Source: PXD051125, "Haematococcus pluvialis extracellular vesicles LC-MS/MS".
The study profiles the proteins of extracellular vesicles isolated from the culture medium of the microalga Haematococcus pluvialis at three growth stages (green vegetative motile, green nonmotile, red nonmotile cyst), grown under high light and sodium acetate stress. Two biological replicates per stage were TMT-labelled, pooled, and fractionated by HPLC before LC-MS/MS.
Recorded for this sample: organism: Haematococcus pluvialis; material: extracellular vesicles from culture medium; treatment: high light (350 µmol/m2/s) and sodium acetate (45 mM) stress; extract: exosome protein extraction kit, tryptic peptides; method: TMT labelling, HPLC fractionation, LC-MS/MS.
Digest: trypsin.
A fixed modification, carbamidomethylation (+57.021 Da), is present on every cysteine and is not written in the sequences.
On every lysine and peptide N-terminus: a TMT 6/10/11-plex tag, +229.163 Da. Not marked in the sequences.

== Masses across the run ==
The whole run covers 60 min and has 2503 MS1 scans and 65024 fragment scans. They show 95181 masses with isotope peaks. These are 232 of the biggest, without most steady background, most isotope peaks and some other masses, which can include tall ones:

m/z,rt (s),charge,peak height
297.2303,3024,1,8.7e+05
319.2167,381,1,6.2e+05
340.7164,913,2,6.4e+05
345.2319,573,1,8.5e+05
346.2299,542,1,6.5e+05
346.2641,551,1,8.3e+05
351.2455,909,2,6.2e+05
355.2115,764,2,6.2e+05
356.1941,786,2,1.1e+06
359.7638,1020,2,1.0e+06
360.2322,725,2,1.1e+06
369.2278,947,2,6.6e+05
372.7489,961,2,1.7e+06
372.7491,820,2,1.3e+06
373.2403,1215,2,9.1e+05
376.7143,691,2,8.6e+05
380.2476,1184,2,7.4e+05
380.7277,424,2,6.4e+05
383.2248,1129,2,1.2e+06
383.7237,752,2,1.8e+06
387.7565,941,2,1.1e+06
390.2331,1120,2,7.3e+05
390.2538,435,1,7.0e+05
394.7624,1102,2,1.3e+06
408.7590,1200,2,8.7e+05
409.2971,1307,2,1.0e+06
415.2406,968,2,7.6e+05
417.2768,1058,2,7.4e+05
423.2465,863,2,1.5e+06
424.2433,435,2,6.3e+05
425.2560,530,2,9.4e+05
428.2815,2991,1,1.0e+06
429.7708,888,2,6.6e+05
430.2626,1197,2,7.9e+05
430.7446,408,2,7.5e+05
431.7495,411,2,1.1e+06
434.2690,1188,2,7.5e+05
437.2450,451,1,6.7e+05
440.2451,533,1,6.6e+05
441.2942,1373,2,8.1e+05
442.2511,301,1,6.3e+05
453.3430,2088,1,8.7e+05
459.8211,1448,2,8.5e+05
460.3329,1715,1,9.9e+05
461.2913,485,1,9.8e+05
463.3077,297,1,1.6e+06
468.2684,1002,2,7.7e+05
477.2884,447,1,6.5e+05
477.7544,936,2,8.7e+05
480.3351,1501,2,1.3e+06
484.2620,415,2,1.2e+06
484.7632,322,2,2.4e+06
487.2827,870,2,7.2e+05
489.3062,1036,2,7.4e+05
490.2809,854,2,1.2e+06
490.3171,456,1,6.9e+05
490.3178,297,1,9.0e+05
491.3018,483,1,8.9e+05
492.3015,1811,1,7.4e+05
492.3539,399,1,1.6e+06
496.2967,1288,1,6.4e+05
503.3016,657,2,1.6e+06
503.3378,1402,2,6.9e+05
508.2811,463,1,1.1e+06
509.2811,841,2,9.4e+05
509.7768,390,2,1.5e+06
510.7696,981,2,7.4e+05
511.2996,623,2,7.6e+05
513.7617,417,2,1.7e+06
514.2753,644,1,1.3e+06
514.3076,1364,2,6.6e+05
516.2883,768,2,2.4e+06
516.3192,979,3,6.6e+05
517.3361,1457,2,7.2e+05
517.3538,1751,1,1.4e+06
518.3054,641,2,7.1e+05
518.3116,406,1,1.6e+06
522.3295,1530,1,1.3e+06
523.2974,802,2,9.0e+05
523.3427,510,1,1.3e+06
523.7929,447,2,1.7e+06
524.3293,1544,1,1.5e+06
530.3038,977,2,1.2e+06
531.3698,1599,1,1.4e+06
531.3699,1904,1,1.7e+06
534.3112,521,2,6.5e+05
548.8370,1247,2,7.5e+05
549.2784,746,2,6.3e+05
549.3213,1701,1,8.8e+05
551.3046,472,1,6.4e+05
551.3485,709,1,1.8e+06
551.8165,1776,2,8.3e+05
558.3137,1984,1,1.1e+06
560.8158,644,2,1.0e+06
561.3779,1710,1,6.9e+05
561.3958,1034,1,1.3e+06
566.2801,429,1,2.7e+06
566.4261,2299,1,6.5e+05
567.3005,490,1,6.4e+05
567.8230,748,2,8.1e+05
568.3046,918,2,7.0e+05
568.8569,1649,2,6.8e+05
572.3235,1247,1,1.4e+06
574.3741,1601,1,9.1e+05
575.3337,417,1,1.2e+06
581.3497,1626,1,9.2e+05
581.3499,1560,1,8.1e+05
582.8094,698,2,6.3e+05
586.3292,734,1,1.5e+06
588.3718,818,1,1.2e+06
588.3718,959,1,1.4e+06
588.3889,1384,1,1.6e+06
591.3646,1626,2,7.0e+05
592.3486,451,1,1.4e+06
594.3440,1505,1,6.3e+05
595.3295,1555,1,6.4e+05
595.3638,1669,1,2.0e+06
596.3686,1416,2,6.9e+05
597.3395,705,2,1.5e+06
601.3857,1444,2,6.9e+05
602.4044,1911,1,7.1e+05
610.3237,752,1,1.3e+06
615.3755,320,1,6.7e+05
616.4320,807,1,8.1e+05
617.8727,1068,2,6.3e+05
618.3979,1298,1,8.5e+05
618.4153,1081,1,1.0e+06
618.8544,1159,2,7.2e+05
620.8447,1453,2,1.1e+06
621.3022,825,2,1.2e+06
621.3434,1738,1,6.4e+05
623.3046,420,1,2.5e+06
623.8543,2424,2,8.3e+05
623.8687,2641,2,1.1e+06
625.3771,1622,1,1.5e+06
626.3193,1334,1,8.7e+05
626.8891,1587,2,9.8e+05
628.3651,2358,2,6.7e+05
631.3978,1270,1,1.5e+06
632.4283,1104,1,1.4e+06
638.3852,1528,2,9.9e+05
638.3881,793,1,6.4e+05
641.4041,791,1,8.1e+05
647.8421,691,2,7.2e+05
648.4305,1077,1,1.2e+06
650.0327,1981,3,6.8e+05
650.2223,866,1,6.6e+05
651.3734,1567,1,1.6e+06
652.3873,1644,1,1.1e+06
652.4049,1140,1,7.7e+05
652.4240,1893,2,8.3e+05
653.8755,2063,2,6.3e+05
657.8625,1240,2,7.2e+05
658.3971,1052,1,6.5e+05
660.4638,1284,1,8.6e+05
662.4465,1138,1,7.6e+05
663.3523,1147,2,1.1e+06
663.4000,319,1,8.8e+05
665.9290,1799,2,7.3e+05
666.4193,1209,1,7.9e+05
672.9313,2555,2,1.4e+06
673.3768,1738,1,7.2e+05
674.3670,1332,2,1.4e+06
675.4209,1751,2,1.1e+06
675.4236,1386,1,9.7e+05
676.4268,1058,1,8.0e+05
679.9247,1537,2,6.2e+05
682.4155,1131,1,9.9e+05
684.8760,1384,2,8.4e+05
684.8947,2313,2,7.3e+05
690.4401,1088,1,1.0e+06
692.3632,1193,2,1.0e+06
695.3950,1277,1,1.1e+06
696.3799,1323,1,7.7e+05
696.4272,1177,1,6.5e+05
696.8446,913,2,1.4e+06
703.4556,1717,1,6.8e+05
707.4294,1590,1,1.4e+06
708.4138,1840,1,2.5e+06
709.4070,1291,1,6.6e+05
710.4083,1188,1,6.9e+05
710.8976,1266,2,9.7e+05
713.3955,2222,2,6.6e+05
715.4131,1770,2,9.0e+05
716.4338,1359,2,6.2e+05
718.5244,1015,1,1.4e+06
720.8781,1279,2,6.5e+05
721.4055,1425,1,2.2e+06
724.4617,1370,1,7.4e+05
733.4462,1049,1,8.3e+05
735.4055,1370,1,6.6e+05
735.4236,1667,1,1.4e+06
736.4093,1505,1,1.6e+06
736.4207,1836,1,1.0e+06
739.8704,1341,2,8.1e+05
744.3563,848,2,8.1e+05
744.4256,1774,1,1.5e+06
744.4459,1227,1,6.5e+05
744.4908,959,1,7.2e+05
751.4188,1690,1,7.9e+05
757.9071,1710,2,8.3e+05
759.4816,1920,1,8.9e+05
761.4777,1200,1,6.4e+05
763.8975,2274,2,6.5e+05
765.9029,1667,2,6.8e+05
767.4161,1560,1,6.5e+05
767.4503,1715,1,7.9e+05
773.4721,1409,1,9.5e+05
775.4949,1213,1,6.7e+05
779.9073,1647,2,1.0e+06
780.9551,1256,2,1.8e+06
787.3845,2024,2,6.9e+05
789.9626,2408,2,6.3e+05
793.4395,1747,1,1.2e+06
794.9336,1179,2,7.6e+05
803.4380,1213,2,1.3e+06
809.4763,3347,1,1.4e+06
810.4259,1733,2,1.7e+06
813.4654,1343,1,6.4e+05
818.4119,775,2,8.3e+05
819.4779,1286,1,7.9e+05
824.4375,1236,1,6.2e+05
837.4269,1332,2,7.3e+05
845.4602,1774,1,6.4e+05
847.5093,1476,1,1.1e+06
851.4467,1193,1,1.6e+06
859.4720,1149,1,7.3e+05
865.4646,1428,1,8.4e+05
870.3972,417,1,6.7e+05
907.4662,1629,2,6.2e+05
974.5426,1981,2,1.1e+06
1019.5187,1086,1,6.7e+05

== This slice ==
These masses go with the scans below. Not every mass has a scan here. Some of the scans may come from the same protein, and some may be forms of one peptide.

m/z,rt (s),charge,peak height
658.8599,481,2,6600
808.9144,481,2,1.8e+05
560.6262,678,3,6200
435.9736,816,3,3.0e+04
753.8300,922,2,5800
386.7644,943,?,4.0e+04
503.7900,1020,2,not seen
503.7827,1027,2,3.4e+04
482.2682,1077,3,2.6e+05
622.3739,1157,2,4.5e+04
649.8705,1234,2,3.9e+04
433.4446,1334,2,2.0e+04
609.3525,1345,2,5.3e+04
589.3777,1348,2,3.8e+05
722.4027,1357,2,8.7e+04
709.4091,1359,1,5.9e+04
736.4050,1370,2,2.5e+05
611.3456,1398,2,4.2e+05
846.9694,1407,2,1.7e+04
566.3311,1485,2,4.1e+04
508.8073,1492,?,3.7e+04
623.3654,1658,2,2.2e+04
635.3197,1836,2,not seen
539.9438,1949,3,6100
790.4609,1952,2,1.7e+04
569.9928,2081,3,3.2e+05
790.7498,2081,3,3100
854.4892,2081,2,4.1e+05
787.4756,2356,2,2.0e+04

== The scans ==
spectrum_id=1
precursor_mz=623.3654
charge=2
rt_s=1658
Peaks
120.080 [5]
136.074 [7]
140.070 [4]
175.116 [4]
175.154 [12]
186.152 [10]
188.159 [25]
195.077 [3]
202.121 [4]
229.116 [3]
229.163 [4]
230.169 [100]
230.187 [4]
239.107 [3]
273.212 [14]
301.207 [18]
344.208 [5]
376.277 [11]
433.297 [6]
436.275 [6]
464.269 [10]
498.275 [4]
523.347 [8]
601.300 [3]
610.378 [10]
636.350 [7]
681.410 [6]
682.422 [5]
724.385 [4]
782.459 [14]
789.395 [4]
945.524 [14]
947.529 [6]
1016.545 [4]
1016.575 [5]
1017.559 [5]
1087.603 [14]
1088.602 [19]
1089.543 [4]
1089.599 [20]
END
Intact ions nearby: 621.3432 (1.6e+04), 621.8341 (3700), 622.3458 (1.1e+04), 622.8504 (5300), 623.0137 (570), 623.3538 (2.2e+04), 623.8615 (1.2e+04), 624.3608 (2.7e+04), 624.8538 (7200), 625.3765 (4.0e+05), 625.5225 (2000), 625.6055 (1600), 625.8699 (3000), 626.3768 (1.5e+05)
Fragment assignments: 376.277 y1 +K, 523.347 y2 +F, 610.378 y3 +S, 681.410 y4 +A, 782.459 y5 +T, 945.524 y6 +Y, 301.207 b1 +A, 464.269 b2 +Y, 636.350 b4 +TA, 273.212 a1, 436.275 a2, 120.080 imm(F), 136.074 imm(Y), 230.169 tag ion
Leading candidate: AYTASFK (0.90)
Protein: Hydrolase_4 domain-containing protein (HaLaN_01508, A0A699YLD5, Haematococcus lacustris)

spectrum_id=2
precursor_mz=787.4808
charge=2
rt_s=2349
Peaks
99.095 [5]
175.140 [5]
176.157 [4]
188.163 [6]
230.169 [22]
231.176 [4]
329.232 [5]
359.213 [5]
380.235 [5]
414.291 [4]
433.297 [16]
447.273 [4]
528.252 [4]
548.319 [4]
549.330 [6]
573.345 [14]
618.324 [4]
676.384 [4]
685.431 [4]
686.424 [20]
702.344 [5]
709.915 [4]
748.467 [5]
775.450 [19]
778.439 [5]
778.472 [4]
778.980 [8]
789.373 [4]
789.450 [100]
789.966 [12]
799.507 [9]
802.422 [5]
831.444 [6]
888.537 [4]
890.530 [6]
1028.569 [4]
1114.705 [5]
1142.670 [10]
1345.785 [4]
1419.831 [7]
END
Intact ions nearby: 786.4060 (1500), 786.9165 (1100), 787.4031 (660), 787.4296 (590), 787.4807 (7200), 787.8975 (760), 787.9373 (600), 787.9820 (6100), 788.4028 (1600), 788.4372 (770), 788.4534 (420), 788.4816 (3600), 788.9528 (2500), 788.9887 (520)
Fragment assignments: 433.297 y2 +GK, 548.319 y3 +D, 676.384 y4 +Q, 775.450 y5 +V, 888.537 y6 +I, 1114.705 y8 +LL, 359.213 b1 +E, 573.345 b3 +TL, 686.424 b4 +L, 799.507 b5 +I, 778.472 parent-18(2+), 230.169 tag ion, 778.980 parent-18(2+) iso1
Leading candidate: ETLLIVQDGK (0.99)
Protein: Group I intron GIY-YIG endonuclease (SG3EUKT974654.1, A0A2K9YRJ9, Haematococcus lacustris)

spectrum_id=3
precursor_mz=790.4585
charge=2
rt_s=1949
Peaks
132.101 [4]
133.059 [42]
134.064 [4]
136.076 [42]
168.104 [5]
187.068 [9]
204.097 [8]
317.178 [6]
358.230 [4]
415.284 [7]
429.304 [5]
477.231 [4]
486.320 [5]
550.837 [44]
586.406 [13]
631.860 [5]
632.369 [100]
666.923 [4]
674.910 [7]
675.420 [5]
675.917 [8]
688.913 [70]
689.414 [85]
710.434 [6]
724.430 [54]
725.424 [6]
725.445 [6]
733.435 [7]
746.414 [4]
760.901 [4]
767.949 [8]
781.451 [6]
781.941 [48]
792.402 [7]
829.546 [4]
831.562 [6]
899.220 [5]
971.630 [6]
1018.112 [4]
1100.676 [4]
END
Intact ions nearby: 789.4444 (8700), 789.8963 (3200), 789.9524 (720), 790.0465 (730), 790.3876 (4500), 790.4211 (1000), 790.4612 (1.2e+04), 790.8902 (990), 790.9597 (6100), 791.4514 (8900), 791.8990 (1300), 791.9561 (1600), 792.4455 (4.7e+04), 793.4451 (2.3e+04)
Fragment assignments: 133.059 y1 +N, 204.097 y2 +A, 317.178 y3 +I, 829.546 b3 +KEL, 971.630 b5 +AA, 486.320 b5(2+), 1100.676 b6 +E, 550.837 b6(2+), 632.369 b7(2+) +Y, 688.913 b8(2+) +I, 724.430 b9(2+) +A, 187.068 y2-17, 781.451 parent-18(2+), 781.941 parent-17(2+), 477.231 internal AEYI, 136.076 imm(Y), 134.064 y1 iso1, 689.414 b8(2+) iso1
Leading candidate: KELAAEYIAN (0.98)
Protein: Component of cytosolic 80S ribosome and 60S large subunit (HaLaN_23505, A0A699ZU95, Haematococcus lacustris)

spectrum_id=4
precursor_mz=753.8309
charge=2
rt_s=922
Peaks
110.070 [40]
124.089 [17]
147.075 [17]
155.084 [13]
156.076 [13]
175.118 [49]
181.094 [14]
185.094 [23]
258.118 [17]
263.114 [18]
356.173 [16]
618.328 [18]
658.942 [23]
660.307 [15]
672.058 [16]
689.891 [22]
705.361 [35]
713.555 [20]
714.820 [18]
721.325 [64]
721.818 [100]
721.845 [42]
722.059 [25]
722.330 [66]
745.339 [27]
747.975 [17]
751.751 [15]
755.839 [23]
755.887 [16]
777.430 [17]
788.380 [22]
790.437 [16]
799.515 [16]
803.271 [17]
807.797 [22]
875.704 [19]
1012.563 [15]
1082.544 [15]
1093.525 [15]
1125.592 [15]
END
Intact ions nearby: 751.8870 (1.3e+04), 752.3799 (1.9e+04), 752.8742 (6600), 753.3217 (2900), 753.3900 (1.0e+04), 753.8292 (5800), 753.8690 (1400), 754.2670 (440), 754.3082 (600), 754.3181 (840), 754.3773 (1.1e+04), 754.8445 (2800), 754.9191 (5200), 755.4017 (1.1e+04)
Fragment assignments: no ion series assigned
Leading candidate: unassigned

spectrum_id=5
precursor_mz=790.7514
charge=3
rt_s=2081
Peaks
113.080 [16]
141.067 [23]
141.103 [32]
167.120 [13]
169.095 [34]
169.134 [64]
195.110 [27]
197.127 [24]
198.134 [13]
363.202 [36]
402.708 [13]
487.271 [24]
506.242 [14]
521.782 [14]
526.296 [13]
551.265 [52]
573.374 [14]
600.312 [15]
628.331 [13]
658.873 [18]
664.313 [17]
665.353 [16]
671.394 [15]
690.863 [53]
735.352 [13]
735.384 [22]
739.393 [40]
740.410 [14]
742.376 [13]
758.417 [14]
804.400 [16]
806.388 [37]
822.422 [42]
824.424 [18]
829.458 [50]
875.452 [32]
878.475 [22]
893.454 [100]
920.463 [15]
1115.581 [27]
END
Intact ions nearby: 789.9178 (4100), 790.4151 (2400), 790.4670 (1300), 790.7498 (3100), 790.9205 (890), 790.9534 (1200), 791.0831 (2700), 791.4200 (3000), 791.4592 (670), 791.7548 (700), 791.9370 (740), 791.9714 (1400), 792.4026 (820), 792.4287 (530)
Fragment assignments: 506.242 y4, 664.313 y6 +SA, 735.352 y7 +A, 806.388 y8 +A, 1115.581 y11 +PVL, 690.863 y14(2+) +PPA, 739.393 y15(2+) +P, 551.265 b3 +SSM(ox), 735.384 b5 +LA, 822.422 b6 +S, 893.454 b7 +A, 600.312 y6-64, 658.873 y14-64(2+), 487.271 b3-64, 671.394 b5-64, 804.400 b6-18, 829.458 b7-64, 875.452 b7-18, 141.103 internal AP-28, 169.095 internal AP, 169.134 internal PV-28, 197.127 internal PV, 363.202 internal APPP
Leading candidate: SSM(ox)LASAPPPAPVLAASASM(ox)PR (0.90)
Protein: Vacuolar transporter chaperone 4 (HaLaN_24487, A0A6A0A4U0, Haematococcus lacustris)

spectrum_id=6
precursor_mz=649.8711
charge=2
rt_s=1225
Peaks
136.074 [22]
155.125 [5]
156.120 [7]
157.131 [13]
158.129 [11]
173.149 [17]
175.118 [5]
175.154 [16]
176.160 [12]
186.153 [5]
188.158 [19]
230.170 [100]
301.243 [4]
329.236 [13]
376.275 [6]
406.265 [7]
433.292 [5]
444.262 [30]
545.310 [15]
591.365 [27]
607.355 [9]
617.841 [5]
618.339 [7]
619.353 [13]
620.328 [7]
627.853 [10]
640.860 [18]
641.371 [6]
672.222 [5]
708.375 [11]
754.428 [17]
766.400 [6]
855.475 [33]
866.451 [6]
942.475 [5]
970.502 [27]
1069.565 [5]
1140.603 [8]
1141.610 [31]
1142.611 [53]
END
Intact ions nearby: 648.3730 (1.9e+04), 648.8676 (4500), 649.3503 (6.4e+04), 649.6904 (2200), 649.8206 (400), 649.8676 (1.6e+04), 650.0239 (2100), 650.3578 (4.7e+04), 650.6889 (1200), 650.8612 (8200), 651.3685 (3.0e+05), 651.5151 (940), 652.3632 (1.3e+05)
Fragment assignments: 376.275 y1 +K, 433.292 y2 +G, 591.365 y4 +GT, 754.428 y5 +Y, 855.475 y6 +T, 970.502 y7 +D, 329.236 b1 +V, 444.262 b2 +D, 545.310 b3 +T, 708.375 b4 +Y, 866.451 b6 +GT, 301.243 a1, 640.860 parent-18(2+), 136.074 imm(Y), 230.170 tag ion
Leading candidate: VDTYGTGK (0.99)
Protein: S-adenosylmethionine synthase (HaLaN_07458, A0A699YPH6, Haematococcus lacustris)

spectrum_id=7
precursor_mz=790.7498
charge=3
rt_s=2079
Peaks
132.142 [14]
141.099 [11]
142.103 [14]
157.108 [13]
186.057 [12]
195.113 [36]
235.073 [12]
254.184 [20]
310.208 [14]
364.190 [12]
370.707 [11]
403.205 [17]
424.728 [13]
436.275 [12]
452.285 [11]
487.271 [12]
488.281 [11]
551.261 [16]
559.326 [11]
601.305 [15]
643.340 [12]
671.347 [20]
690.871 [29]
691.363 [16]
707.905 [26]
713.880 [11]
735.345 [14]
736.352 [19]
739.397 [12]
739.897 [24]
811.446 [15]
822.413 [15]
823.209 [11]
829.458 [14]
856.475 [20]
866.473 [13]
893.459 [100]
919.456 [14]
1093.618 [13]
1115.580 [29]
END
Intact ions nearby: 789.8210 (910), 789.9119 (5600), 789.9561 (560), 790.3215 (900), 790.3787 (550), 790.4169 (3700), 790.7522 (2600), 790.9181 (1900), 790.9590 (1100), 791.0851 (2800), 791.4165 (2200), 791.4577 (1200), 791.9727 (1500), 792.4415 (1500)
Same precursor as scan 5 and at about the same time. Shared peaks include that scan's b3, b6, b7, y7, y11, y14(2+) and y15(2+).
Fragment assignments: 735.345 y7, 919.456 y9 +LA, 1115.580 y11 +PV, 690.871 y14(2+) +PPA, 739.397 y15(2+) +P, 551.261 b3 +SSM(ox), 822.413 b6 +LAS, 893.459 b7 +A, 157.108 y1-18, 671.347 y7-64, 487.271 b3-64, 829.458 b7-64, 452.285 internal PVLAA
Leading candidate: SSM(ox)LASAPPPAPVLAASASM(ox)PR (0.90)
Protein: Vacuolar transporter chaperone 4 (HaLaN_24487, A0A6A0A4U0, Haematococcus lacustris)

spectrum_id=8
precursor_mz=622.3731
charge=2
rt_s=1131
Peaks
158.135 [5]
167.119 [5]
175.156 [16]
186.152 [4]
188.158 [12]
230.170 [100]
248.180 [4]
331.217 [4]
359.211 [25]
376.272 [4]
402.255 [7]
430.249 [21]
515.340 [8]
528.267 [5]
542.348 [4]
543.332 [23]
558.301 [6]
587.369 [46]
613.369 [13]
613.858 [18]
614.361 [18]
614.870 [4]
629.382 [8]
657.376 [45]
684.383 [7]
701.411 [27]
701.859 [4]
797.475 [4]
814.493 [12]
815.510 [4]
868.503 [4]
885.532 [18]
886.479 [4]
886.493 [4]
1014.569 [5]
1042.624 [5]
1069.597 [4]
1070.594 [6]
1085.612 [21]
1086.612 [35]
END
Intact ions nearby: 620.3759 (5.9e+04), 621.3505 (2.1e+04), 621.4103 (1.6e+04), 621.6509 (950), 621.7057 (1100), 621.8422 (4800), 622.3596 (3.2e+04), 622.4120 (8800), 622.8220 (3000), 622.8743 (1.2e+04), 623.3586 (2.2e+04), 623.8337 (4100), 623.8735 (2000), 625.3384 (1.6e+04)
Fragment assignments: 376.272 y1 +K, 587.369 y3 +PN, 701.411 y4 +N, 814.493 y5 +L, 885.532 y6 +A, 359.211 b1 +E, 430.249 b2 +A, 543.332 b3 +L, 657.376 b4 +N, 684.383 y4-17, 797.475 y5-17, 868.503 y6-17, 331.217 a1, 402.255 a2, 515.340 a3, 629.382 a4, 613.369 parent-18(2+), 613.858 parent-17(2+), 230.170 tag ion, 614.361 parent-17(2+) iso1
Leading candidate: EALNPNK (0.98)
Protein: Uncharacterized protein (HaLaN_30642, A0A6A0AG42, Haematococcus lacustris)

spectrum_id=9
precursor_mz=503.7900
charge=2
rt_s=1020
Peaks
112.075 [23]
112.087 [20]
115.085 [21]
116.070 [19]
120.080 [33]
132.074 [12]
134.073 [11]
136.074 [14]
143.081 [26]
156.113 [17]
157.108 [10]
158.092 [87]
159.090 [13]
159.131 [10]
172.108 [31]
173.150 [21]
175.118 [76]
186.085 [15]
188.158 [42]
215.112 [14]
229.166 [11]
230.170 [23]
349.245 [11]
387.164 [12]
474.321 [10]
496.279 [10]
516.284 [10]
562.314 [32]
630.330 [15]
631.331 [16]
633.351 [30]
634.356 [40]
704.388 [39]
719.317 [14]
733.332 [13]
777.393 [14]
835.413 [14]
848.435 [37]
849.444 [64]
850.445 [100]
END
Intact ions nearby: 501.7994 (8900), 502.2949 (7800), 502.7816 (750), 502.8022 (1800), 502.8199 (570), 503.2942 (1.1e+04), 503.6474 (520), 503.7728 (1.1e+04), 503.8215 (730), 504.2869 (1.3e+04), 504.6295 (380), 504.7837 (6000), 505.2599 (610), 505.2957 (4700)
Fragment assignments: 175.118 y1 +R, 516.284 y6, 630.330 y7 +N, 562.314 b3 +FNA, 633.351 b4 +A, 704.388 b5 +A, 157.108 y1-18, 158.092 y1-17, 215.112 y2-17, 349.245 a1, 112.087 imm(R-17), 120.080 imm(F), 230.170 tag ion
Leading candidate: FNAAAAGR (0.90)
Protein: Superoxide dismutase (sod1, Q3L2Z3, Haematococcus lacustris)

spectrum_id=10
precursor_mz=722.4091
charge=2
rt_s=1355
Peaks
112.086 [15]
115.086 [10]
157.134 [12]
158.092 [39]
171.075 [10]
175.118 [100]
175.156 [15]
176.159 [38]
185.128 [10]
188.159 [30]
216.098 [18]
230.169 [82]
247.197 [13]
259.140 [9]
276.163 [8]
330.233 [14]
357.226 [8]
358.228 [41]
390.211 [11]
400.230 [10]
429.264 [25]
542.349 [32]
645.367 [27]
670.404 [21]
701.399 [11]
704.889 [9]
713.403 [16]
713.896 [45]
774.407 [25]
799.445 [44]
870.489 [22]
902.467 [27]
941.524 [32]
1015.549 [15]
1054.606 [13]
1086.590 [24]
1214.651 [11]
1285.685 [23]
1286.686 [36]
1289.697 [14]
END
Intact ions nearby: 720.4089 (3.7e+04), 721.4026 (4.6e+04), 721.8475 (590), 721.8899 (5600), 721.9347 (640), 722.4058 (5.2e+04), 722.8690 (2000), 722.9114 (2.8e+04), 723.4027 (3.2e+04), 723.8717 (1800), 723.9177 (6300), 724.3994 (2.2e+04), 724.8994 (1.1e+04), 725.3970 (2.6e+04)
Fragment assignments: 175.118 y1 +R, 276.163 y2 +T, 390.211 y3 +N, 645.367 y6 +AAI, 774.407 y7 +E, 902.467 y8 +Q, 1015.549 y9 +L, 1086.590 y10 +A, 358.228 b1 +Q, 429.264 b2 +A, 542.349 b3 +L, 670.404 b4 +Q, 799.445 b5 +E, 870.489 b6 +A, 941.524 b7 +A, 1054.606 b8 +I, 158.092 y1-17, 259.140 y2-17, 330.233 a1, 713.403 parent-18(2+), 713.896 parent-17(2+), 157.134 internal AL-28, 185.128 internal AL, 216.098 internal NT, 112.086 imm(R-17), 230.169 tag ion
Leading candidate: QALQEAAINTR (0.99)
Protein: Protein kinase domain-containing protein (HaLaN_01712, A0A699YC77, Haematococcus lacustris)

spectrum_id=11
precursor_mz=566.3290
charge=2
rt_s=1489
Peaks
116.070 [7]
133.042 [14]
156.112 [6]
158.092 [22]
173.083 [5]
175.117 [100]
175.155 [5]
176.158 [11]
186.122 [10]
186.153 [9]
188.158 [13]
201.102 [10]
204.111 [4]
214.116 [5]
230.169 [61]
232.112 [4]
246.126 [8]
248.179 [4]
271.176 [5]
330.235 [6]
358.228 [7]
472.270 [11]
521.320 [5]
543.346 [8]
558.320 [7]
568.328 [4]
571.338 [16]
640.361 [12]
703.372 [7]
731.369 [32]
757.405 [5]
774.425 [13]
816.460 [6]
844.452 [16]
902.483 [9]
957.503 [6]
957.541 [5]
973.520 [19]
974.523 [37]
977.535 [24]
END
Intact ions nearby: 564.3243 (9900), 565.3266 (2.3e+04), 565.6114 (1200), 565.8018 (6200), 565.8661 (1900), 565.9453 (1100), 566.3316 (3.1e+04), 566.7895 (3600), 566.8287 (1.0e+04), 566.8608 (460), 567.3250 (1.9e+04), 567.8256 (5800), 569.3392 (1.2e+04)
Fragment assignments: 175.117 y1 +R, 774.425 y6, 358.228 b1 +Q, 472.270 b2 +N, 571.338 b3 +V, 731.369 b4 +C, 844.452 b5 +L, 957.541 b6 +L, 158.092 y1-17, 271.176 y2-17, 757.405 y6-17, 330.235 a1, 543.346 a3, 703.372 a4, 816.460 a5, 186.122 internal NV-28, 214.116 internal NV, 133.042 imm(C(cam)), 230.169 tag ion
Leading candidate: QNVCLLR (0.85)
Protein: 4-alpha-glucanotransferase (HaLaN_20769, A0A699ZLZ3, Haematococcus lacustris)

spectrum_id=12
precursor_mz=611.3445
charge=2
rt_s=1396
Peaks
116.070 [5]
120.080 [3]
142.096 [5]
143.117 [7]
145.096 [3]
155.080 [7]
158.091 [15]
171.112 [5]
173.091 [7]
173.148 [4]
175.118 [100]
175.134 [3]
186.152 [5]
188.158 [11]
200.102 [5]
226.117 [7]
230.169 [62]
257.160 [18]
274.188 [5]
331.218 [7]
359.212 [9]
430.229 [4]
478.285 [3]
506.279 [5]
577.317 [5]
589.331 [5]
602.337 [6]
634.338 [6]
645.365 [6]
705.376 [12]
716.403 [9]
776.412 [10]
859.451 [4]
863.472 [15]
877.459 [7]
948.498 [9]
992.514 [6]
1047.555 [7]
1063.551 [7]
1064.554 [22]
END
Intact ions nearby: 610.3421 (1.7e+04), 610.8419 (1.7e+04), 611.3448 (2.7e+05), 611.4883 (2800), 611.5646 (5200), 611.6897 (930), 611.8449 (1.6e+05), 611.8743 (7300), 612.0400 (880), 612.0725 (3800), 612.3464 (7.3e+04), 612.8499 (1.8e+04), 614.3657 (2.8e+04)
Fragment assignments: 175.118 y1 +R, 274.188 y2 +V, 645.365 y7, 716.403 y8 +A, 863.472 y9 +F, 359.212 b1 +E, 506.279 b2 +F, 577.317 b3 +A, 634.338 b4 +G, 705.376 b5 +A, 776.412 b6 +A, 877.459 b7 +T, 948.498 b8 +A, 1047.555 b9 +V, 158.091 y1-17, 257.160 y2-17, 859.451 b7-18, 331.218 a1, 478.285 a2, 602.337 parent-18(2+), 143.117 internal AV-28, 145.096 internal AT-28, 155.080 internal AT-18, 171.112 internal AV, 173.091 internal AT, 200.102 internal AGA, 120.080 imm(F), 230.169 tag ion
Leading candidate: EFAGAATAVR (0.99)
Protein: Uncharacterized protein (HaLaN_07663, A0A699YZI5, Haematococcus lacustris)

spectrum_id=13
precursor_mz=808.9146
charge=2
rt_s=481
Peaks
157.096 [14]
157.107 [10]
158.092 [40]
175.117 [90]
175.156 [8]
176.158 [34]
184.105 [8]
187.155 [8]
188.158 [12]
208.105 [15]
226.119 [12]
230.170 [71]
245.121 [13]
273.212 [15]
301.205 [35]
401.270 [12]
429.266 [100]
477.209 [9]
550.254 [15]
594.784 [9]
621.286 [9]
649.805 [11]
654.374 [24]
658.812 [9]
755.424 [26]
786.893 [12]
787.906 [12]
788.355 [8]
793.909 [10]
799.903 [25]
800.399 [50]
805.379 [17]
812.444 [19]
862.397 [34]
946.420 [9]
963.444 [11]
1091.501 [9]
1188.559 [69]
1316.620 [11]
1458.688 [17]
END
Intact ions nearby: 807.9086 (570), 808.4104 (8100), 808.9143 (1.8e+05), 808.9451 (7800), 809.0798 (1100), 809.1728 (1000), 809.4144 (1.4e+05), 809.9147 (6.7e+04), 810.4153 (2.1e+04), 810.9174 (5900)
Fragment assignments: 175.117 y1 +R, 550.254 y6, 621.286 y7 +A, 805.379 y9 +PS, 862.397 y10 +G, 963.444 y11 +T, 1091.501 y12 +Q, 1188.559 y13 +P, 594.784 y13(2+), 1316.620 y14 +Q, 658.812 y14(2+), 301.205 b1 +A, 429.266 b2 +Q, 654.374 b4 +PQ, 755.424 b5 +T, 812.444 b6 +G, 157.107 y1-18, 158.092 y1-17, 245.121 y2-17, 788.355 y9-17, 946.420 y11-17, 649.805 y14-18(2+), 273.212 a1, 401.270 a2, 799.903 parent-18(2+), 800.399 parent-17(2+), 226.119 internal QP, 230.170 tag ion
Leading candidate: AQPQTGPSAGSGSSR (0.99)
Protein: Ubiquitin-like domain-containing protein (HaLaN_11800, A0A699Z201, Haematococcus lacustris)

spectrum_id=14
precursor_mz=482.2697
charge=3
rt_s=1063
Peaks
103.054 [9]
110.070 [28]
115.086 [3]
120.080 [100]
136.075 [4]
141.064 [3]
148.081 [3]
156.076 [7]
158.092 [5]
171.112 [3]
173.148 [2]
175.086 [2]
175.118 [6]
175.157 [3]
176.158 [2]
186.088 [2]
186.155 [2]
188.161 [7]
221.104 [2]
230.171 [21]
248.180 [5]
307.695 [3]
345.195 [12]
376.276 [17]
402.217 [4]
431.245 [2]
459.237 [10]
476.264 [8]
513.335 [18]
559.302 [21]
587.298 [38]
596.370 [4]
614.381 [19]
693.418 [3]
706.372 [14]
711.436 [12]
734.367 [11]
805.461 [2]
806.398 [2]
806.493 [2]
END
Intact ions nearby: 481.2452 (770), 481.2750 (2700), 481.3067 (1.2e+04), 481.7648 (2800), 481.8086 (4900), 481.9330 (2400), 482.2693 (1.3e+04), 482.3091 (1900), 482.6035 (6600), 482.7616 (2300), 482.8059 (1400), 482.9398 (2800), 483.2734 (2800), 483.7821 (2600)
Fragment assignments: 376.276 y1 +K, 513.335 y2 +H, 614.381 y3 +T, 307.695 y3(2+), 711.436 y4 +P, 345.195 b1 +N(deam), 402.217 b2 +G, 459.237 b3 +G, 587.298 b4 +Q, 734.367 b5 +F, 596.370 y3-18, 693.418 y4-18, 431.245 a3, 559.302 a4, 706.372 a5, 476.264 parent-18(3+), 158.092 internal GQ-28, 186.088 internal GQ, 110.070 imm(H), 120.080 imm(F), 230.171 tag ion
Leading candidate: N(deam)GGQFPTHK (0.99)
Protein: Component of cytosolic 80S ribosome and 60S large subunit (HaLaN_23505, A0A699ZU95, Haematococcus lacustris)

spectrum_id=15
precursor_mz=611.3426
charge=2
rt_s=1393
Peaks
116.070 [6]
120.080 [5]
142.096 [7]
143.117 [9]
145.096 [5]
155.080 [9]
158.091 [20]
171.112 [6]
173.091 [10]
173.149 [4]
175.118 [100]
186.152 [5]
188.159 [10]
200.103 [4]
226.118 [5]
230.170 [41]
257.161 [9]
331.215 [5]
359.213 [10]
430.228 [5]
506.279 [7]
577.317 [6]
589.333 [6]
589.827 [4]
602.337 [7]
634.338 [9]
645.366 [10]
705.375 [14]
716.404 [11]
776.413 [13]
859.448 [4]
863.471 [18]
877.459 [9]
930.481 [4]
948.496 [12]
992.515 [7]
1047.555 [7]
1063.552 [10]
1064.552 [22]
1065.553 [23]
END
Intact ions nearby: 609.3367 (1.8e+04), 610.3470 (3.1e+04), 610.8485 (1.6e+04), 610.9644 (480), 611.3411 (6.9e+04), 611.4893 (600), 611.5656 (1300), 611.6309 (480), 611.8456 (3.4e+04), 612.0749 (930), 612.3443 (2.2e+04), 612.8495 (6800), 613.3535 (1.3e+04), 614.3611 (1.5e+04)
Same precursor as scan 12 and at about the same time. Shared peaks include that scan's b5, b6, b7, b8, y1, y7, y8 and y9.
Fragment assignments: 175.118 y1 +R, 645.366 y7, 716.404 y8 +A, 863.471 y9 +F, 359.213 b1 +E, 506.279 b2 +F, 577.317 b3 +A, 634.338 b4 +G, 705.375 b5 +A, 776.413 b6 +A, 877.459 b7 +T, 948.496 b8 +A, 158.091 y1-17, 257.161 y2-17, 859.448 b7-18, 930.481 b8-18, 331.215 a1, 602.337 parent-18(2+), 143.117 internal AV-28, 145.096 internal AT-28, 155.080 internal AT-18, 171.112 internal AV, 173.091 internal AT, 200.103 internal AGA, 120.080 imm(F), 230.170 tag ion
Leading candidate: EFAGAATAVR (0.99)
Protein: Uncharacterized protein (HaLaN_07663, A0A699YZI5, Haematococcus lacustris)

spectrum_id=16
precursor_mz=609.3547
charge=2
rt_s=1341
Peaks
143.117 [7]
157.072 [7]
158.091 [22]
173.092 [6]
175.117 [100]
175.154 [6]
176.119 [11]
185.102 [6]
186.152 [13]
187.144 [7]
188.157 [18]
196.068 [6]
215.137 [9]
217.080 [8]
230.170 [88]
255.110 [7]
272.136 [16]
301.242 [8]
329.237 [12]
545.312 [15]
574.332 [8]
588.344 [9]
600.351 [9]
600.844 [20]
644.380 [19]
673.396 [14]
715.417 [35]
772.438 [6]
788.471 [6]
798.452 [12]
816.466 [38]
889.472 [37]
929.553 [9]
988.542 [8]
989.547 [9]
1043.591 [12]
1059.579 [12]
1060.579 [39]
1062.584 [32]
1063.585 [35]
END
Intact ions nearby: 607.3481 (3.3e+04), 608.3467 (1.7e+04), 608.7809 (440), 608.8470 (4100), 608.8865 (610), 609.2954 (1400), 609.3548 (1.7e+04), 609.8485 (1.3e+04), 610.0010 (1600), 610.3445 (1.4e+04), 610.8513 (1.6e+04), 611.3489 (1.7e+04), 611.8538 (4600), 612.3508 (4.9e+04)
Fragment assignments: 175.117 y1 +R, 574.332 y5, 673.396 y6 +V, 889.472 y8 +SE, 329.237 b1 +V, 545.312 b3 +SE, 644.380 b4 +V, 715.417 b5 +A, 816.466 b6 +T, 929.553 b7 +I, 1043.591 b8 +N, 158.091 y1-17, 272.136 y2-17, 798.452 b6-18, 301.242 a1, 788.471 a6, 600.351 parent-18(2+), 600.844 parent-17(2+), 173.092 internal AT, 187.144 internal TI-28, 215.137 internal TI, 217.080 internal SE, 230.170 tag ion, 176.119 y1 iso1
Leading candidate: VSEVATINR (0.99)
Protein: Inositol-1-monophosphatase (HaLaN_02414, A0A699YX45, Haematococcus lacustris)

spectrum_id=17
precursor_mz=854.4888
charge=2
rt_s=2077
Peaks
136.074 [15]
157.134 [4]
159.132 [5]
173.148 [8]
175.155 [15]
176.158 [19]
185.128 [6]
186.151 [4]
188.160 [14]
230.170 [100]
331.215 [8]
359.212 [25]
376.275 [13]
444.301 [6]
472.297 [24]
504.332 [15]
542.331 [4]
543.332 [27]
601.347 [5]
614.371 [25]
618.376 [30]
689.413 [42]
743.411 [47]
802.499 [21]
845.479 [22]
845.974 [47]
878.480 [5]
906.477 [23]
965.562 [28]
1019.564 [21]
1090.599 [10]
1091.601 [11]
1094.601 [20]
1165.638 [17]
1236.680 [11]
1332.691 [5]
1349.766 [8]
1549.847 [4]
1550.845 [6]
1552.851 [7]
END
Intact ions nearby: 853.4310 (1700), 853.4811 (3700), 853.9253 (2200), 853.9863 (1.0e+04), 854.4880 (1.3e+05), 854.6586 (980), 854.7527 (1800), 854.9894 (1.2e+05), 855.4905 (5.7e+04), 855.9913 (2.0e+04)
Fragment assignments: 376.275 y1 +K, 504.332 y2 +Q, 618.376 y3 +N, 689.413 y4 +A, 802.499 y5 +I, 965.562 y6 +Y, 1094.601 y7 +E, 1165.638 y8 +A, 1236.680 y9 +A, 1349.766 y10 +L, 359.212 b1 +E, 472.297 b2 +L, 543.332 b3 +A, 614.371 b4 +A, 743.411 b5 +E, 906.477 b6 +Y, 1019.564 b7 +I, 1090.599 b8 +A, 1332.691 b10 +NQ, 601.347 y3-17, 331.215 a1, 444.301 a2, 878.480 a6, 845.479 parent-18(2+), 845.974 parent-17(2+), 157.134 internal LA-28, 185.128 internal LA, 136.074 imm(Y), 230.170 tag ion, 1091.601 b8 iso1
Leading candidate: ELAAEYIANQK (0.99)
Protein: Component of cytosolic 80S ribosome and 60S large subunit (HaLaN_23505, A0A699ZU95, Haematococcus lacustris)

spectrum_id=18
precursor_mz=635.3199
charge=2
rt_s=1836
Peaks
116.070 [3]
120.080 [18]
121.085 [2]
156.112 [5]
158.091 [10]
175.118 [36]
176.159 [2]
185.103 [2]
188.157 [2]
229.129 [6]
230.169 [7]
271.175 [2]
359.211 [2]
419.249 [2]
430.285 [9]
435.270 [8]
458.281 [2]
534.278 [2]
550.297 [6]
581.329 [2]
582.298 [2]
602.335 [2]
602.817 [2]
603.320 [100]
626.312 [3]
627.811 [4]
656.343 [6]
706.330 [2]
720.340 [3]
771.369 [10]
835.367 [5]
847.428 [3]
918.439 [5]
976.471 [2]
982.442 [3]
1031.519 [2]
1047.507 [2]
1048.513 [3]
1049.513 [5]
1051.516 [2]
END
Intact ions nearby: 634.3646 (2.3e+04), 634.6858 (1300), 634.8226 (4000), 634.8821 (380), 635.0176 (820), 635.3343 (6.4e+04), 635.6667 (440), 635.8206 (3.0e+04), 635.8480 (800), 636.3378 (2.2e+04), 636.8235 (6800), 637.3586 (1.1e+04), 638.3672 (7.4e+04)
Fragment assignments: 175.118 y1 +R, 435.270 y3 +FL, 550.297 y4 +D, 359.211 b1 +E, 458.281 b2 +V, 720.340 b4 +M(ox)D, 835.367 b5 +D, 982.442 b6 +F, 158.091 y1-17, 271.175 y2-17, 847.428 y7-64, 656.343 b4-64, 771.369 b5-64, 918.439 b6-64, 1031.519 b7-64, 430.285 a2, 603.320 parent-64(2+), 626.312 parent-18(2+), 120.080 imm(F), 230.169 tag ion, 121.085 imm(F) iso1
Leading candidate: EVM(ox)DDFLR (0.90)
Protein: Geranylgeranyl diphosphate reductase (HaLaN_20563, A0A699ZLU8, Haematococcus lacustris)

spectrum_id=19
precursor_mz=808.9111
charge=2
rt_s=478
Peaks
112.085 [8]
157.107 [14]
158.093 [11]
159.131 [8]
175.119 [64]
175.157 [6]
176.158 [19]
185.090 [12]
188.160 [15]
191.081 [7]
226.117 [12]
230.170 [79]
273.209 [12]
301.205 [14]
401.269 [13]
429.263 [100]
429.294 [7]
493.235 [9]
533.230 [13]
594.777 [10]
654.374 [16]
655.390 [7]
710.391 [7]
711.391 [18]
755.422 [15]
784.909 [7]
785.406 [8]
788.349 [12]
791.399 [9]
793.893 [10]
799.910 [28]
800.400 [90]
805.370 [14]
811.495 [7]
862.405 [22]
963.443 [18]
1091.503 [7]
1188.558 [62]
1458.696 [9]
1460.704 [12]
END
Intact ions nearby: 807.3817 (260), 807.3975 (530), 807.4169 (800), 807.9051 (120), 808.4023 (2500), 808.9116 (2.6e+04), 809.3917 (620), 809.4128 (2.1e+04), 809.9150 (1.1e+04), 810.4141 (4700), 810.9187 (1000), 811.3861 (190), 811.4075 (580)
The same precursor as scan 13 and at about the same time. Recurring here: scan 13's b5, y1, y9, y10, y11, y12, y13 and y13(2+).
Fragment assignments: 175.119 y1 +R, 493.235 y5, 805.370 y9, 862.405 y10 +G, 963.443 y11 +T, 1091.503 y12 +Q, 1188.558 y13 +P, 594.777 y13(2+), 301.205 b1 +A, 429.263 b2 +Q, 654.374 b4 +PQ, 755.422 b5 +T, 157.107 y1-18, 158.093 y1-17, 533.230 y6-17, 788.349 y9-17, 273.209 a1, 401.269 a2, 799.910 parent-18(2+), 800.400 parent-17(2+), 185.090 internal PS, 226.117 internal QP, 230.170 tag ion
Leading candidate: AQPQTGPSAGSGSSR (0.99)
Protein: Ubiquitin-like domain-containing protein (HaLaN_11800, A0A699Z201, Haematococcus lacustris)

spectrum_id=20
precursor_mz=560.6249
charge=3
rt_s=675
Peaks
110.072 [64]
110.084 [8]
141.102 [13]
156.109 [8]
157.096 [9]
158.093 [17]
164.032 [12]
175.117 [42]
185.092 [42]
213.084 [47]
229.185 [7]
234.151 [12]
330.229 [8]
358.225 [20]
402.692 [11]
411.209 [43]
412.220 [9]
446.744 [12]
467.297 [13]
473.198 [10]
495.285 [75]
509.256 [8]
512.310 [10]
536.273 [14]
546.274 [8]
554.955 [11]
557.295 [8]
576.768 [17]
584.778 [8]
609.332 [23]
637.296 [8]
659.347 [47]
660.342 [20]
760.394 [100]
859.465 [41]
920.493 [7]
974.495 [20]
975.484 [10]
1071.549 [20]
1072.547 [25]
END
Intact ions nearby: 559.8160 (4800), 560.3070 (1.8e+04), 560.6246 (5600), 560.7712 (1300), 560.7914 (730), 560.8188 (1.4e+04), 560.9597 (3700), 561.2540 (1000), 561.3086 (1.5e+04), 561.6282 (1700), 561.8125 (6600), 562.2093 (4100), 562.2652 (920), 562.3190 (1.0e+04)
Fragment assignments: 175.117 y1 +R, 659.347 y5, 760.394 y6 +T, 859.465 y7 +V, 974.495 y8 +D, 1071.549 y9 +P, 536.273 y9(2+), 358.225 b1 +Q, 495.285 b2 +H, 609.332 b3 +N, 411.209 b5(2+) +PD, 920.493 b6 +V, 158.093 y1-17, 584.778 y10-17(2+), 402.692 b5-17(2+), 330.229 a1, 467.297 a2, 554.955 parent-17(3+), 473.198 internal TNEQ, 110.072 imm(H), 1072.547 y9 iso1
Leading candidate: QHNPDVTNEQIR (0.99)
Protein: S-adenosylmethionine synthase (HaLaN_07458, A0A699YPH6, Haematococcus lacustris)

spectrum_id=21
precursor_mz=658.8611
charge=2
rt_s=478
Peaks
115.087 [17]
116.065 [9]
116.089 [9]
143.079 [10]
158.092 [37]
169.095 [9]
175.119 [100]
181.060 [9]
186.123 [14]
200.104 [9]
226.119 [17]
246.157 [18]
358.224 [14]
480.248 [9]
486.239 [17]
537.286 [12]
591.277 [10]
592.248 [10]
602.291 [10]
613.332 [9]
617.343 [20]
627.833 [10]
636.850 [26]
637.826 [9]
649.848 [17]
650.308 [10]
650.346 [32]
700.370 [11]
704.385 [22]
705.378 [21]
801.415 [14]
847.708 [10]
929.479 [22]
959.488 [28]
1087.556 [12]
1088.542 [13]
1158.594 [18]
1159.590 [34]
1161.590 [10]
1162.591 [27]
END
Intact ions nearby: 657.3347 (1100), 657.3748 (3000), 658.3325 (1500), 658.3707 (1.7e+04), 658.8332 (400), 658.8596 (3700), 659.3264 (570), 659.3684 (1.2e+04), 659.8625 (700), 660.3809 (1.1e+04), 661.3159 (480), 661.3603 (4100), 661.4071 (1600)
Fragment assignments: 175.119 y1 +R, 246.157 y2 +A, 613.332 y6, 700.370 y7 +S, 959.488 y10 +GTT, 480.248 y10(2+), 358.224 b1 +Q, 617.343 b4 +GTT, 704.385 b5 +S, 801.415 b6 +P, 929.479 b7 +Q, 158.092 y1-17, 649.848 parent-18(2+), 650.346 parent-17(2+), 200.104 internal QA, 226.119 internal PQ
Leading candidate: QGTTSPQAAAR (0.99)
Protein: Guanylate cyclase domain-containing protein (HaLaN_19969, A0A699ZKF6, Haematococcus lacustris)

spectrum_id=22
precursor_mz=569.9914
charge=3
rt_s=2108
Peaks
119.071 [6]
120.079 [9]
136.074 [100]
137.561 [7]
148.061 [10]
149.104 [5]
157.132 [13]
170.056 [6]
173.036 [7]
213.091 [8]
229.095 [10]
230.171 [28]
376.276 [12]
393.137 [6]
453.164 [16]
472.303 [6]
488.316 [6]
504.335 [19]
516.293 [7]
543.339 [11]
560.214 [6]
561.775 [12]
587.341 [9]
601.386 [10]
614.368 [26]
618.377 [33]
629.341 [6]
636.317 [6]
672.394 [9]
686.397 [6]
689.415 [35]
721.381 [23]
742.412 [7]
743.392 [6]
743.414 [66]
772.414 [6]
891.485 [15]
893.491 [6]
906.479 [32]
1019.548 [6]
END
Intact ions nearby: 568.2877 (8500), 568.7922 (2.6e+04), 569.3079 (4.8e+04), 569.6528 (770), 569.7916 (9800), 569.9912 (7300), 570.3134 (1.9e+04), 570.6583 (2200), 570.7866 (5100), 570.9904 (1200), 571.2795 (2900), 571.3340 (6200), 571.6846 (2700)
The same neutral mass as scan 17, at another charge. Shared peaks include that scan's b3, b4, b5, b6, y1, y2, y3 and y4.
Fragment assignments: 376.276 y1 +K, 504.335 y2 +Q, 618.377 y3 +N, 689.415 y4 +A, 472.303 b2 +EL, 543.339 b3 +A, 614.368 b4 +A, 743.414 b5 +E, 906.479 b6 +Y, 672.394 y4-17, 136.074 imm(Y), 230.171 tag ion
Leading candidate: ELAAEYIANQK (0.99)
Protein: Component of cytosolic 80S ribosome and 60S large subunit (HaLaN_23505, A0A699ZU95, Haematococcus lacustris)

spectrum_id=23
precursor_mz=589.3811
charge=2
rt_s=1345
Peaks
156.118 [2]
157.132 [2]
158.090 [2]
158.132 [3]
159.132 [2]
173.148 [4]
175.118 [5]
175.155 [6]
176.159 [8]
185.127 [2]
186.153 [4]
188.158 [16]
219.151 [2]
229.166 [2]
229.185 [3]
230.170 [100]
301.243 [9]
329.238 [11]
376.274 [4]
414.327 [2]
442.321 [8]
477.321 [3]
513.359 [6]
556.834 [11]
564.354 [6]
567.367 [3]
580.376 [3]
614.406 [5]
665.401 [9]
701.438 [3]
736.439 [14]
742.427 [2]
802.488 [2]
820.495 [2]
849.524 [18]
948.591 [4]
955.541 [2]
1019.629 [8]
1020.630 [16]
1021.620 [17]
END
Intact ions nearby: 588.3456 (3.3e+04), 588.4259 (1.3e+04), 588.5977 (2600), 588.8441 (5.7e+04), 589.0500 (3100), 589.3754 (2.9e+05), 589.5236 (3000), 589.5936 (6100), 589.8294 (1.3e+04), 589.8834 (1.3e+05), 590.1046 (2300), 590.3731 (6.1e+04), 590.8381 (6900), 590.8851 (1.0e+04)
Fragment assignments: 376.274 y1 +K, 477.321 y2 +T, 564.354 y3 +S, 665.401 y4 +T, 736.439 y5 +A, 849.524 y6 +I, 329.238 b1 +V, 442.321 b2 +I, 513.359 b3 +A, 614.406 b4 +T, 701.438 b5 +S, 802.488 b6 +T, 301.243 a1, 414.327 a2, 580.376 parent-18(2+), 230.170 tag ion
Leading candidate: VIATSTK (0.99)
Protein: Component of cytosolic 80S ribosome and 60S large subunit (HaLaN_23505, A0A699ZU95, Haematococcus lacustris)

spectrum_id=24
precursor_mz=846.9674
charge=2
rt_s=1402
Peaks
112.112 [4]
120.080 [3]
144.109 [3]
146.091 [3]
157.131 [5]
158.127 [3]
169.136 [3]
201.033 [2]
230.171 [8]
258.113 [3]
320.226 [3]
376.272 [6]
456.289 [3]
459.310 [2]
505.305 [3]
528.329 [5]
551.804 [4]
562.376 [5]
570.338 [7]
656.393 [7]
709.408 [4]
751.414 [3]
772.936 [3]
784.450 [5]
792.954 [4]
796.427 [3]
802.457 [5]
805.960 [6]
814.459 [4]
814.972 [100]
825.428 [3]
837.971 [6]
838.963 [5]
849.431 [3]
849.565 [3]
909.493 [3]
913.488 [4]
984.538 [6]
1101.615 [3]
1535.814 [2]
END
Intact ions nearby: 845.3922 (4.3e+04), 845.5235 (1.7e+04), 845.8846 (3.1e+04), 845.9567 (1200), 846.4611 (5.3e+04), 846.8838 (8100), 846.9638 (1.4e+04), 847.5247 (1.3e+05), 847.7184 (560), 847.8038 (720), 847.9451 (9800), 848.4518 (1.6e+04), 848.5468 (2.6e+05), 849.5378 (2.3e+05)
Fragment assignments: 376.272 y1 +K, 562.376 y3 +SV, 709.408 y4 +M(ox), 909.493 y6 +EA, 528.329 b3 +NLA, 656.393 b4 +Q, 784.450 b5 +Q, 913.488 b6 +E, 984.538 b7 +A, 1101.615 y8-64, 814.972 parent-64(2+), 837.971 parent-18(2+), 230.171 tag ion
Leading candidate: NLAQQEAM(ox)SVK (0.99)
Protein: Kinesin-associated protein 3 (HaLaN_23420, A0A699ZU32, Haematococcus lacustris)

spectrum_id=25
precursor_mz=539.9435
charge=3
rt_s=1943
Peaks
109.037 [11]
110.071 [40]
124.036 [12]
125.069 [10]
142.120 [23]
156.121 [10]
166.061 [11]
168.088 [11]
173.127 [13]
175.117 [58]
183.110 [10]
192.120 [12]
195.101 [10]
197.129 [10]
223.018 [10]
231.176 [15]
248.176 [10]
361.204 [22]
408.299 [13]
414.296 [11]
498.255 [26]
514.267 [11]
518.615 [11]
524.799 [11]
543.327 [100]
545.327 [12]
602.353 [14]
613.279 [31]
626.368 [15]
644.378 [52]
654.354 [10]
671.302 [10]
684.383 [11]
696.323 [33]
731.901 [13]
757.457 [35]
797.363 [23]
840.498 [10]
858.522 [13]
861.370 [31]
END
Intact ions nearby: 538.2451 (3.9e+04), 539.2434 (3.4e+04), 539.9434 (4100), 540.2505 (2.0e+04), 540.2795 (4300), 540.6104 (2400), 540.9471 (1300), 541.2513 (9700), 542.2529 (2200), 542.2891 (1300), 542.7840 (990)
Fragment assignments: 175.117 y1 +R, 361.204 y2 +W, 498.255 y3 +H, 613.279 y4 +D, 861.370 y6 +TM(ox), 414.296 b2 +IA, 543.327 b3 +E, 644.378 b4 +T, 757.457 b5 +L, 858.522 b6 +T, 696.323 y5-64, 797.363 y6-64, 626.368 b4-18, 840.498 b6-18, 518.615 parent-64(3+), 110.071 imm(H)
Leading candidate: IAETLTM(ox)DHWR (0.99)
Protein: UDP-glucuronate decarboxylase (HaLaN_18619, A0A699ZF54, Haematococcus lacustris)

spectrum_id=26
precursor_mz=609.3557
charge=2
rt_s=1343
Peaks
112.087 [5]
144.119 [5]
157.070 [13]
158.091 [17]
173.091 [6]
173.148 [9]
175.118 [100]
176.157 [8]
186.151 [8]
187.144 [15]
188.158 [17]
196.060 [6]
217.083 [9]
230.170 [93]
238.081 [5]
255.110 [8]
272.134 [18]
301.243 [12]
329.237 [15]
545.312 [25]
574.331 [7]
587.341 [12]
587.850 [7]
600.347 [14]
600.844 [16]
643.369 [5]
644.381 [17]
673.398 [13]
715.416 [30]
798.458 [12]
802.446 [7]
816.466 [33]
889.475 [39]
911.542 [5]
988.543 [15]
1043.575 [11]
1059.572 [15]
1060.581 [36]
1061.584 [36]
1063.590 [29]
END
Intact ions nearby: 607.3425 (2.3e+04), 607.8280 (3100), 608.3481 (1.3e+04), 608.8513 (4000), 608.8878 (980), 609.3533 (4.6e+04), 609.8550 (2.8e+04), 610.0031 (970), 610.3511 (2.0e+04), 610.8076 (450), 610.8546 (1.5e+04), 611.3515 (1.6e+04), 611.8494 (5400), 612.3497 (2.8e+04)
The same precursor as scan 16 and at about the same time. Recurring here: scan 16's b4, b5, b6, b8, y1, y5, y6 and y8.
Fragment assignments: 175.118 y1 +R, 574.331 y5, 673.398 y6 +V, 802.446 y7 +E, 889.475 y8 +S, 329.237 b1 +V, 545.312 b3 +SE, 644.381 b4 +V, 715.416 b5 +A, 816.466 b6 +T, 1043.575 b8 +IN, 158.091 y1-17, 272.134 y2-17, 798.458 b6-18, 911.542 b7-18, 301.243 a1, 600.347 parent-18(2+), 600.844 parent-17(2+), 173.091 internal AT, 217.083 internal SE, 112.087 imm(R-17), 230.170 tag ion
Leading candidate: VSEVATINR (0.99)
Protein: Inositol-1-monophosphatase (HaLaN_02414, A0A699YX45, Haematococcus lacustris)

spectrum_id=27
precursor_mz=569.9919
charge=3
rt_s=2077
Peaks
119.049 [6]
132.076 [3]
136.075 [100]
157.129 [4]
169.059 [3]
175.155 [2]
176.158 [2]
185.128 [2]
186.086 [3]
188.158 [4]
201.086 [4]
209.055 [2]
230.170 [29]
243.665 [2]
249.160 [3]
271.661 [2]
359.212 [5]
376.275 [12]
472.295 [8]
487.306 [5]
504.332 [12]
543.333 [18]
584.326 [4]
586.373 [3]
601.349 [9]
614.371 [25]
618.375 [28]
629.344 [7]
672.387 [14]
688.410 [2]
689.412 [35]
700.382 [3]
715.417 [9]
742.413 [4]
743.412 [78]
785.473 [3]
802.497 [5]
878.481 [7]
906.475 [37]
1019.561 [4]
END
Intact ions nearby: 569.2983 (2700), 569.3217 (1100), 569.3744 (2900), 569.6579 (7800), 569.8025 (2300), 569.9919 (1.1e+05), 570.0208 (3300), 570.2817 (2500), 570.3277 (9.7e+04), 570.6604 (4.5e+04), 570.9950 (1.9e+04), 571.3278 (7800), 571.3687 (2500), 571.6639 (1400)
Same precursor as scan 22. The peaks in common include that scan's b3, b4, b5, b6, y1, y2, y3 and y4.
Fragment assignments: 376.275 y1 +K, 504.332 y2 +Q, 618.375 y3 +N, 689.412 y4 +A, 802.497 y5 +I, 359.212 b1 +E, 472.295 b2 +L, 543.333 b3 +A, 614.371 b4 +A, 743.412 b5 +E, 906.475 b6 +Y, 1019.561 b7 +I, 487.306 y2-17, 601.349 y3-17, 672.387 y4-17, 785.473 y5-17, 586.373 a4, 715.417 a5, 878.481 a6, 185.128 internal LA, 186.086 internal AN, 201.086 internal AE, 136.075 imm(Y), 230.170 tag ion
Leading candidate: ELAAEYIANQK (0.99)
Protein: Component of cytosolic 80S ribosome and 60S large subunit (HaLaN_23505, A0A699ZU95, Haematococcus lacustris)

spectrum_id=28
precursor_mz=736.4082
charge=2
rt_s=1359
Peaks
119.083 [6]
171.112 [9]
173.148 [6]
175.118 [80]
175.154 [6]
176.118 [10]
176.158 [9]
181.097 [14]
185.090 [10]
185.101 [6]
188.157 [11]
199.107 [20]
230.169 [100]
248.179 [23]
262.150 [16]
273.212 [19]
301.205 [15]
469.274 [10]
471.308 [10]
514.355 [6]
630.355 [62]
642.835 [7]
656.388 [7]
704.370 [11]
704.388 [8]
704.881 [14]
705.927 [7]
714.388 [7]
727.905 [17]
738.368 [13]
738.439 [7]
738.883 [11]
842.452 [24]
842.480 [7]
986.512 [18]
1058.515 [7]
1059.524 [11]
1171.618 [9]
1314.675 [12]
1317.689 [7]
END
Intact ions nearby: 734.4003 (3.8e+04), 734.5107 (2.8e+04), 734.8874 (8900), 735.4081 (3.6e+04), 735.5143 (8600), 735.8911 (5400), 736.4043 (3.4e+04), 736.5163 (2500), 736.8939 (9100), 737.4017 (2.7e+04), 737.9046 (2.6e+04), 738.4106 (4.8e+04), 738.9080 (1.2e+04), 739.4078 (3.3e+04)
Fragment assignments: 175.118 y1 +R, 630.355 y6, 1058.515 y11, 301.205 b1 +A, 471.308 b3 +IG, 656.388 b5 +AN, 842.452 b7 +AD, 986.512 b9 +GS, 469.274 y4-17, 273.212 a1, 171.112 internal IG, 181.097 internal PT-18, 185.090 internal SP, 199.107 internal PT, 230.169 tag ion
Leading candidate: AIGANADGSPTLR (0.99)
Protein: Protein kinase domain-containing protein (HaLaN_01712, A0A699YC77, Haematococcus lacustris)

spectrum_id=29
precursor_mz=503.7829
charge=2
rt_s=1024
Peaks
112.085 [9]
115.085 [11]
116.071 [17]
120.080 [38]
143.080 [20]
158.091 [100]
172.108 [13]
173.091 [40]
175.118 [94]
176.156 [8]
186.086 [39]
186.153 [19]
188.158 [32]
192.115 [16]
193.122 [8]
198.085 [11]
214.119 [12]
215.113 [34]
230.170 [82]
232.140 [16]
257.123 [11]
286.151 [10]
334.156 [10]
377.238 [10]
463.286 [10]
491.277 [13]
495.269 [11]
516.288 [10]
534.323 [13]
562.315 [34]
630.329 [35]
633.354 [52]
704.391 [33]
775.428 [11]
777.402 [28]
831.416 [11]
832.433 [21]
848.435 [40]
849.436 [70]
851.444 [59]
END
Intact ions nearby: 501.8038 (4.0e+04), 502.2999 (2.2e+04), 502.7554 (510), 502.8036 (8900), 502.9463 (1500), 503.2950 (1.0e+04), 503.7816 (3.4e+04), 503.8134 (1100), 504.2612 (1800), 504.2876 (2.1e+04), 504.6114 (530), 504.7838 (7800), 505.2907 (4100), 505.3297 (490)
The same precursor as scan 9 and at about the same time. Recurring here: that scan's b3, b4, b5, y1, y6 and y7.
Fragment assignments: 175.118 y1 +R, 232.140 y2 +G, 516.288 y6, 630.329 y7 +N, 377.238 b1 +F, 491.277 b2 +N, 562.315 b3 +A, 633.354 b4 +A, 704.391 b5 +A, 775.428 b6 +A, 158.091 y1-17, 215.113 y2-17, 286.151 y3-17, 463.286 a2, 534.323 a3, 495.269 parent-17(2+), 115.085 internal AA-28, 143.080 internal AA, 186.086 internal NA, 214.119 internal AAA, 257.123 internal NAA, 120.080 imm(F), 230.170 tag ion
Leading candidate: FNAAAAGR (0.99)
Protein: Superoxide dismutase (sod1, Q3L2Z3, Haematococcus lacustris)

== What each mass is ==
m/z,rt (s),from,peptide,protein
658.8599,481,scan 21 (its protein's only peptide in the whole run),QGTTSPQAAAR,Guanylate cyclase domain-containing protein (A0A699ZKF6) (rests on one peptide)
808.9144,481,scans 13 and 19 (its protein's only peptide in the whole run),AQPQTGPSAGSGSSR,Ubiquitin-like domain-containing protein (A0A699Z201) (rests on one peptide)
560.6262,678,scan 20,QHNPDVTNEQIR,S-adenosylmethionine synthase (A0A699YPH6)
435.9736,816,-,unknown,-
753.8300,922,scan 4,unknown,-
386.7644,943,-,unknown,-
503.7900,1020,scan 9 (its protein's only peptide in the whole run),FNAAAAGR,sod1 (rests on one peptide)
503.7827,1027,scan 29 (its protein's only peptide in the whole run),FNAAAAGR,sod1 (rests on one peptide)
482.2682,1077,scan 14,N(deam)GGQFPTHK,Component of cytosolic 80S ribosome and 60S large subunit (A0A699ZU95)
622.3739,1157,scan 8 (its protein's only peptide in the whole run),EALNPNK,Uncharacterized protein (A0A6A0AG42) (rests on one peptide)
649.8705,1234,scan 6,VDTYGTGK,S-adenosylmethionine synthase (A0A699YPH6)
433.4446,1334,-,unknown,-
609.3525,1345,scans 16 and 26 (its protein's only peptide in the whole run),VSEVATINR,Inositol-1-monophosphatase (A0A699YX45) (rests on one peptide)
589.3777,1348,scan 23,VIATSTK,Component of cytosolic 80S ribosome and 60S large subunit (A0A699ZU95)
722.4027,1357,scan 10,QALQEAAINTR,Protein kinase domain-containing protein (A0A699YC77)
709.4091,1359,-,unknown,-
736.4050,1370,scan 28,AIGANADGSPTLR,Protein kinase domain-containing protein (A0A699YC77)
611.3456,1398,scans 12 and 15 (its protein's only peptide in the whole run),EFAGAATAVR,Uncharacterized protein (A0A699YZI5) (rests on one peptide)
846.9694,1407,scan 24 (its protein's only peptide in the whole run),NLAQQEAM(ox)SVK,Kinesin-associated protein 3 (A0A699ZU32) (rests on one peptide)
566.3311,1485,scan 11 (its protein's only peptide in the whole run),QNVCLLR,4-alpha-glucanotransferase (A0A699ZLZ3) (rests on one peptide)
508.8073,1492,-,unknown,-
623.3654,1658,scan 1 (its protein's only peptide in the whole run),AYTASFK,Hydrolase_4 domain-containing protein (A0A699YLD5) (rests on one peptide)
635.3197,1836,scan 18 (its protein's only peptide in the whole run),EVM(ox)DDFLR,Geranylgeranyl diphosphate reductase (A0A699ZLU8) (rests on one peptide)
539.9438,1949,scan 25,IAETLTM(ox)DHWR,UDP-glucuronate decarboxylase (A0A699ZF54)
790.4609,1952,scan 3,KELAAEYIAN,Component of cytosolic 80S ribosome and 60S large subunit (A0A699ZU95)
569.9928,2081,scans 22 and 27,ELAAEYIANQK,Component of cytosolic 80S ribosome and 60S large subunit (A0A699ZU95)
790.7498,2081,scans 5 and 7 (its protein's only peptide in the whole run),SSM(ox)LASAPPPAPVLAASASM(ox)PR,Vacuolar transporter chaperone 4 (A0A6A0A4U0) (rests on one peptide)
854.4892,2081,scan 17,ELAAEYIANQK,Component of cytosolic 80S ribosome and 60S large subunit (A0A699ZU95)
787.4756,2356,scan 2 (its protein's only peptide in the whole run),ETLLIVQDGK,Group I intron GIY-YIG endonuclease (A0A2K9YRJ9) (rests on one peptide)

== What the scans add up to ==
- Scans 3, 14, 17, 22, 23 and 27: 4 peptides of Component of cytosolic 80S ribosome and 60S large subunit (HaLaN_23505, A0A699ZU95, Haematococcus lacustris). These scans cover residues 34-42, 132-138 and 178-189 of its 224 residues.
- Scans 6 and 20: 2 peptides of S-adenosylmethionine synthase (HaLaN_07458, A0A699YPH6, Haematococcus lacustris). These scans cover residues 14-25 and 138-145 of its 205 residues.
- Scans 10 and 28: 2 peptides of Protein kinase domain-containing protein (HaLaN_01712, A0A699YC77, Haematococcus lacustris). These scans cover residues 437-447 and 463-475 of its 765 residues.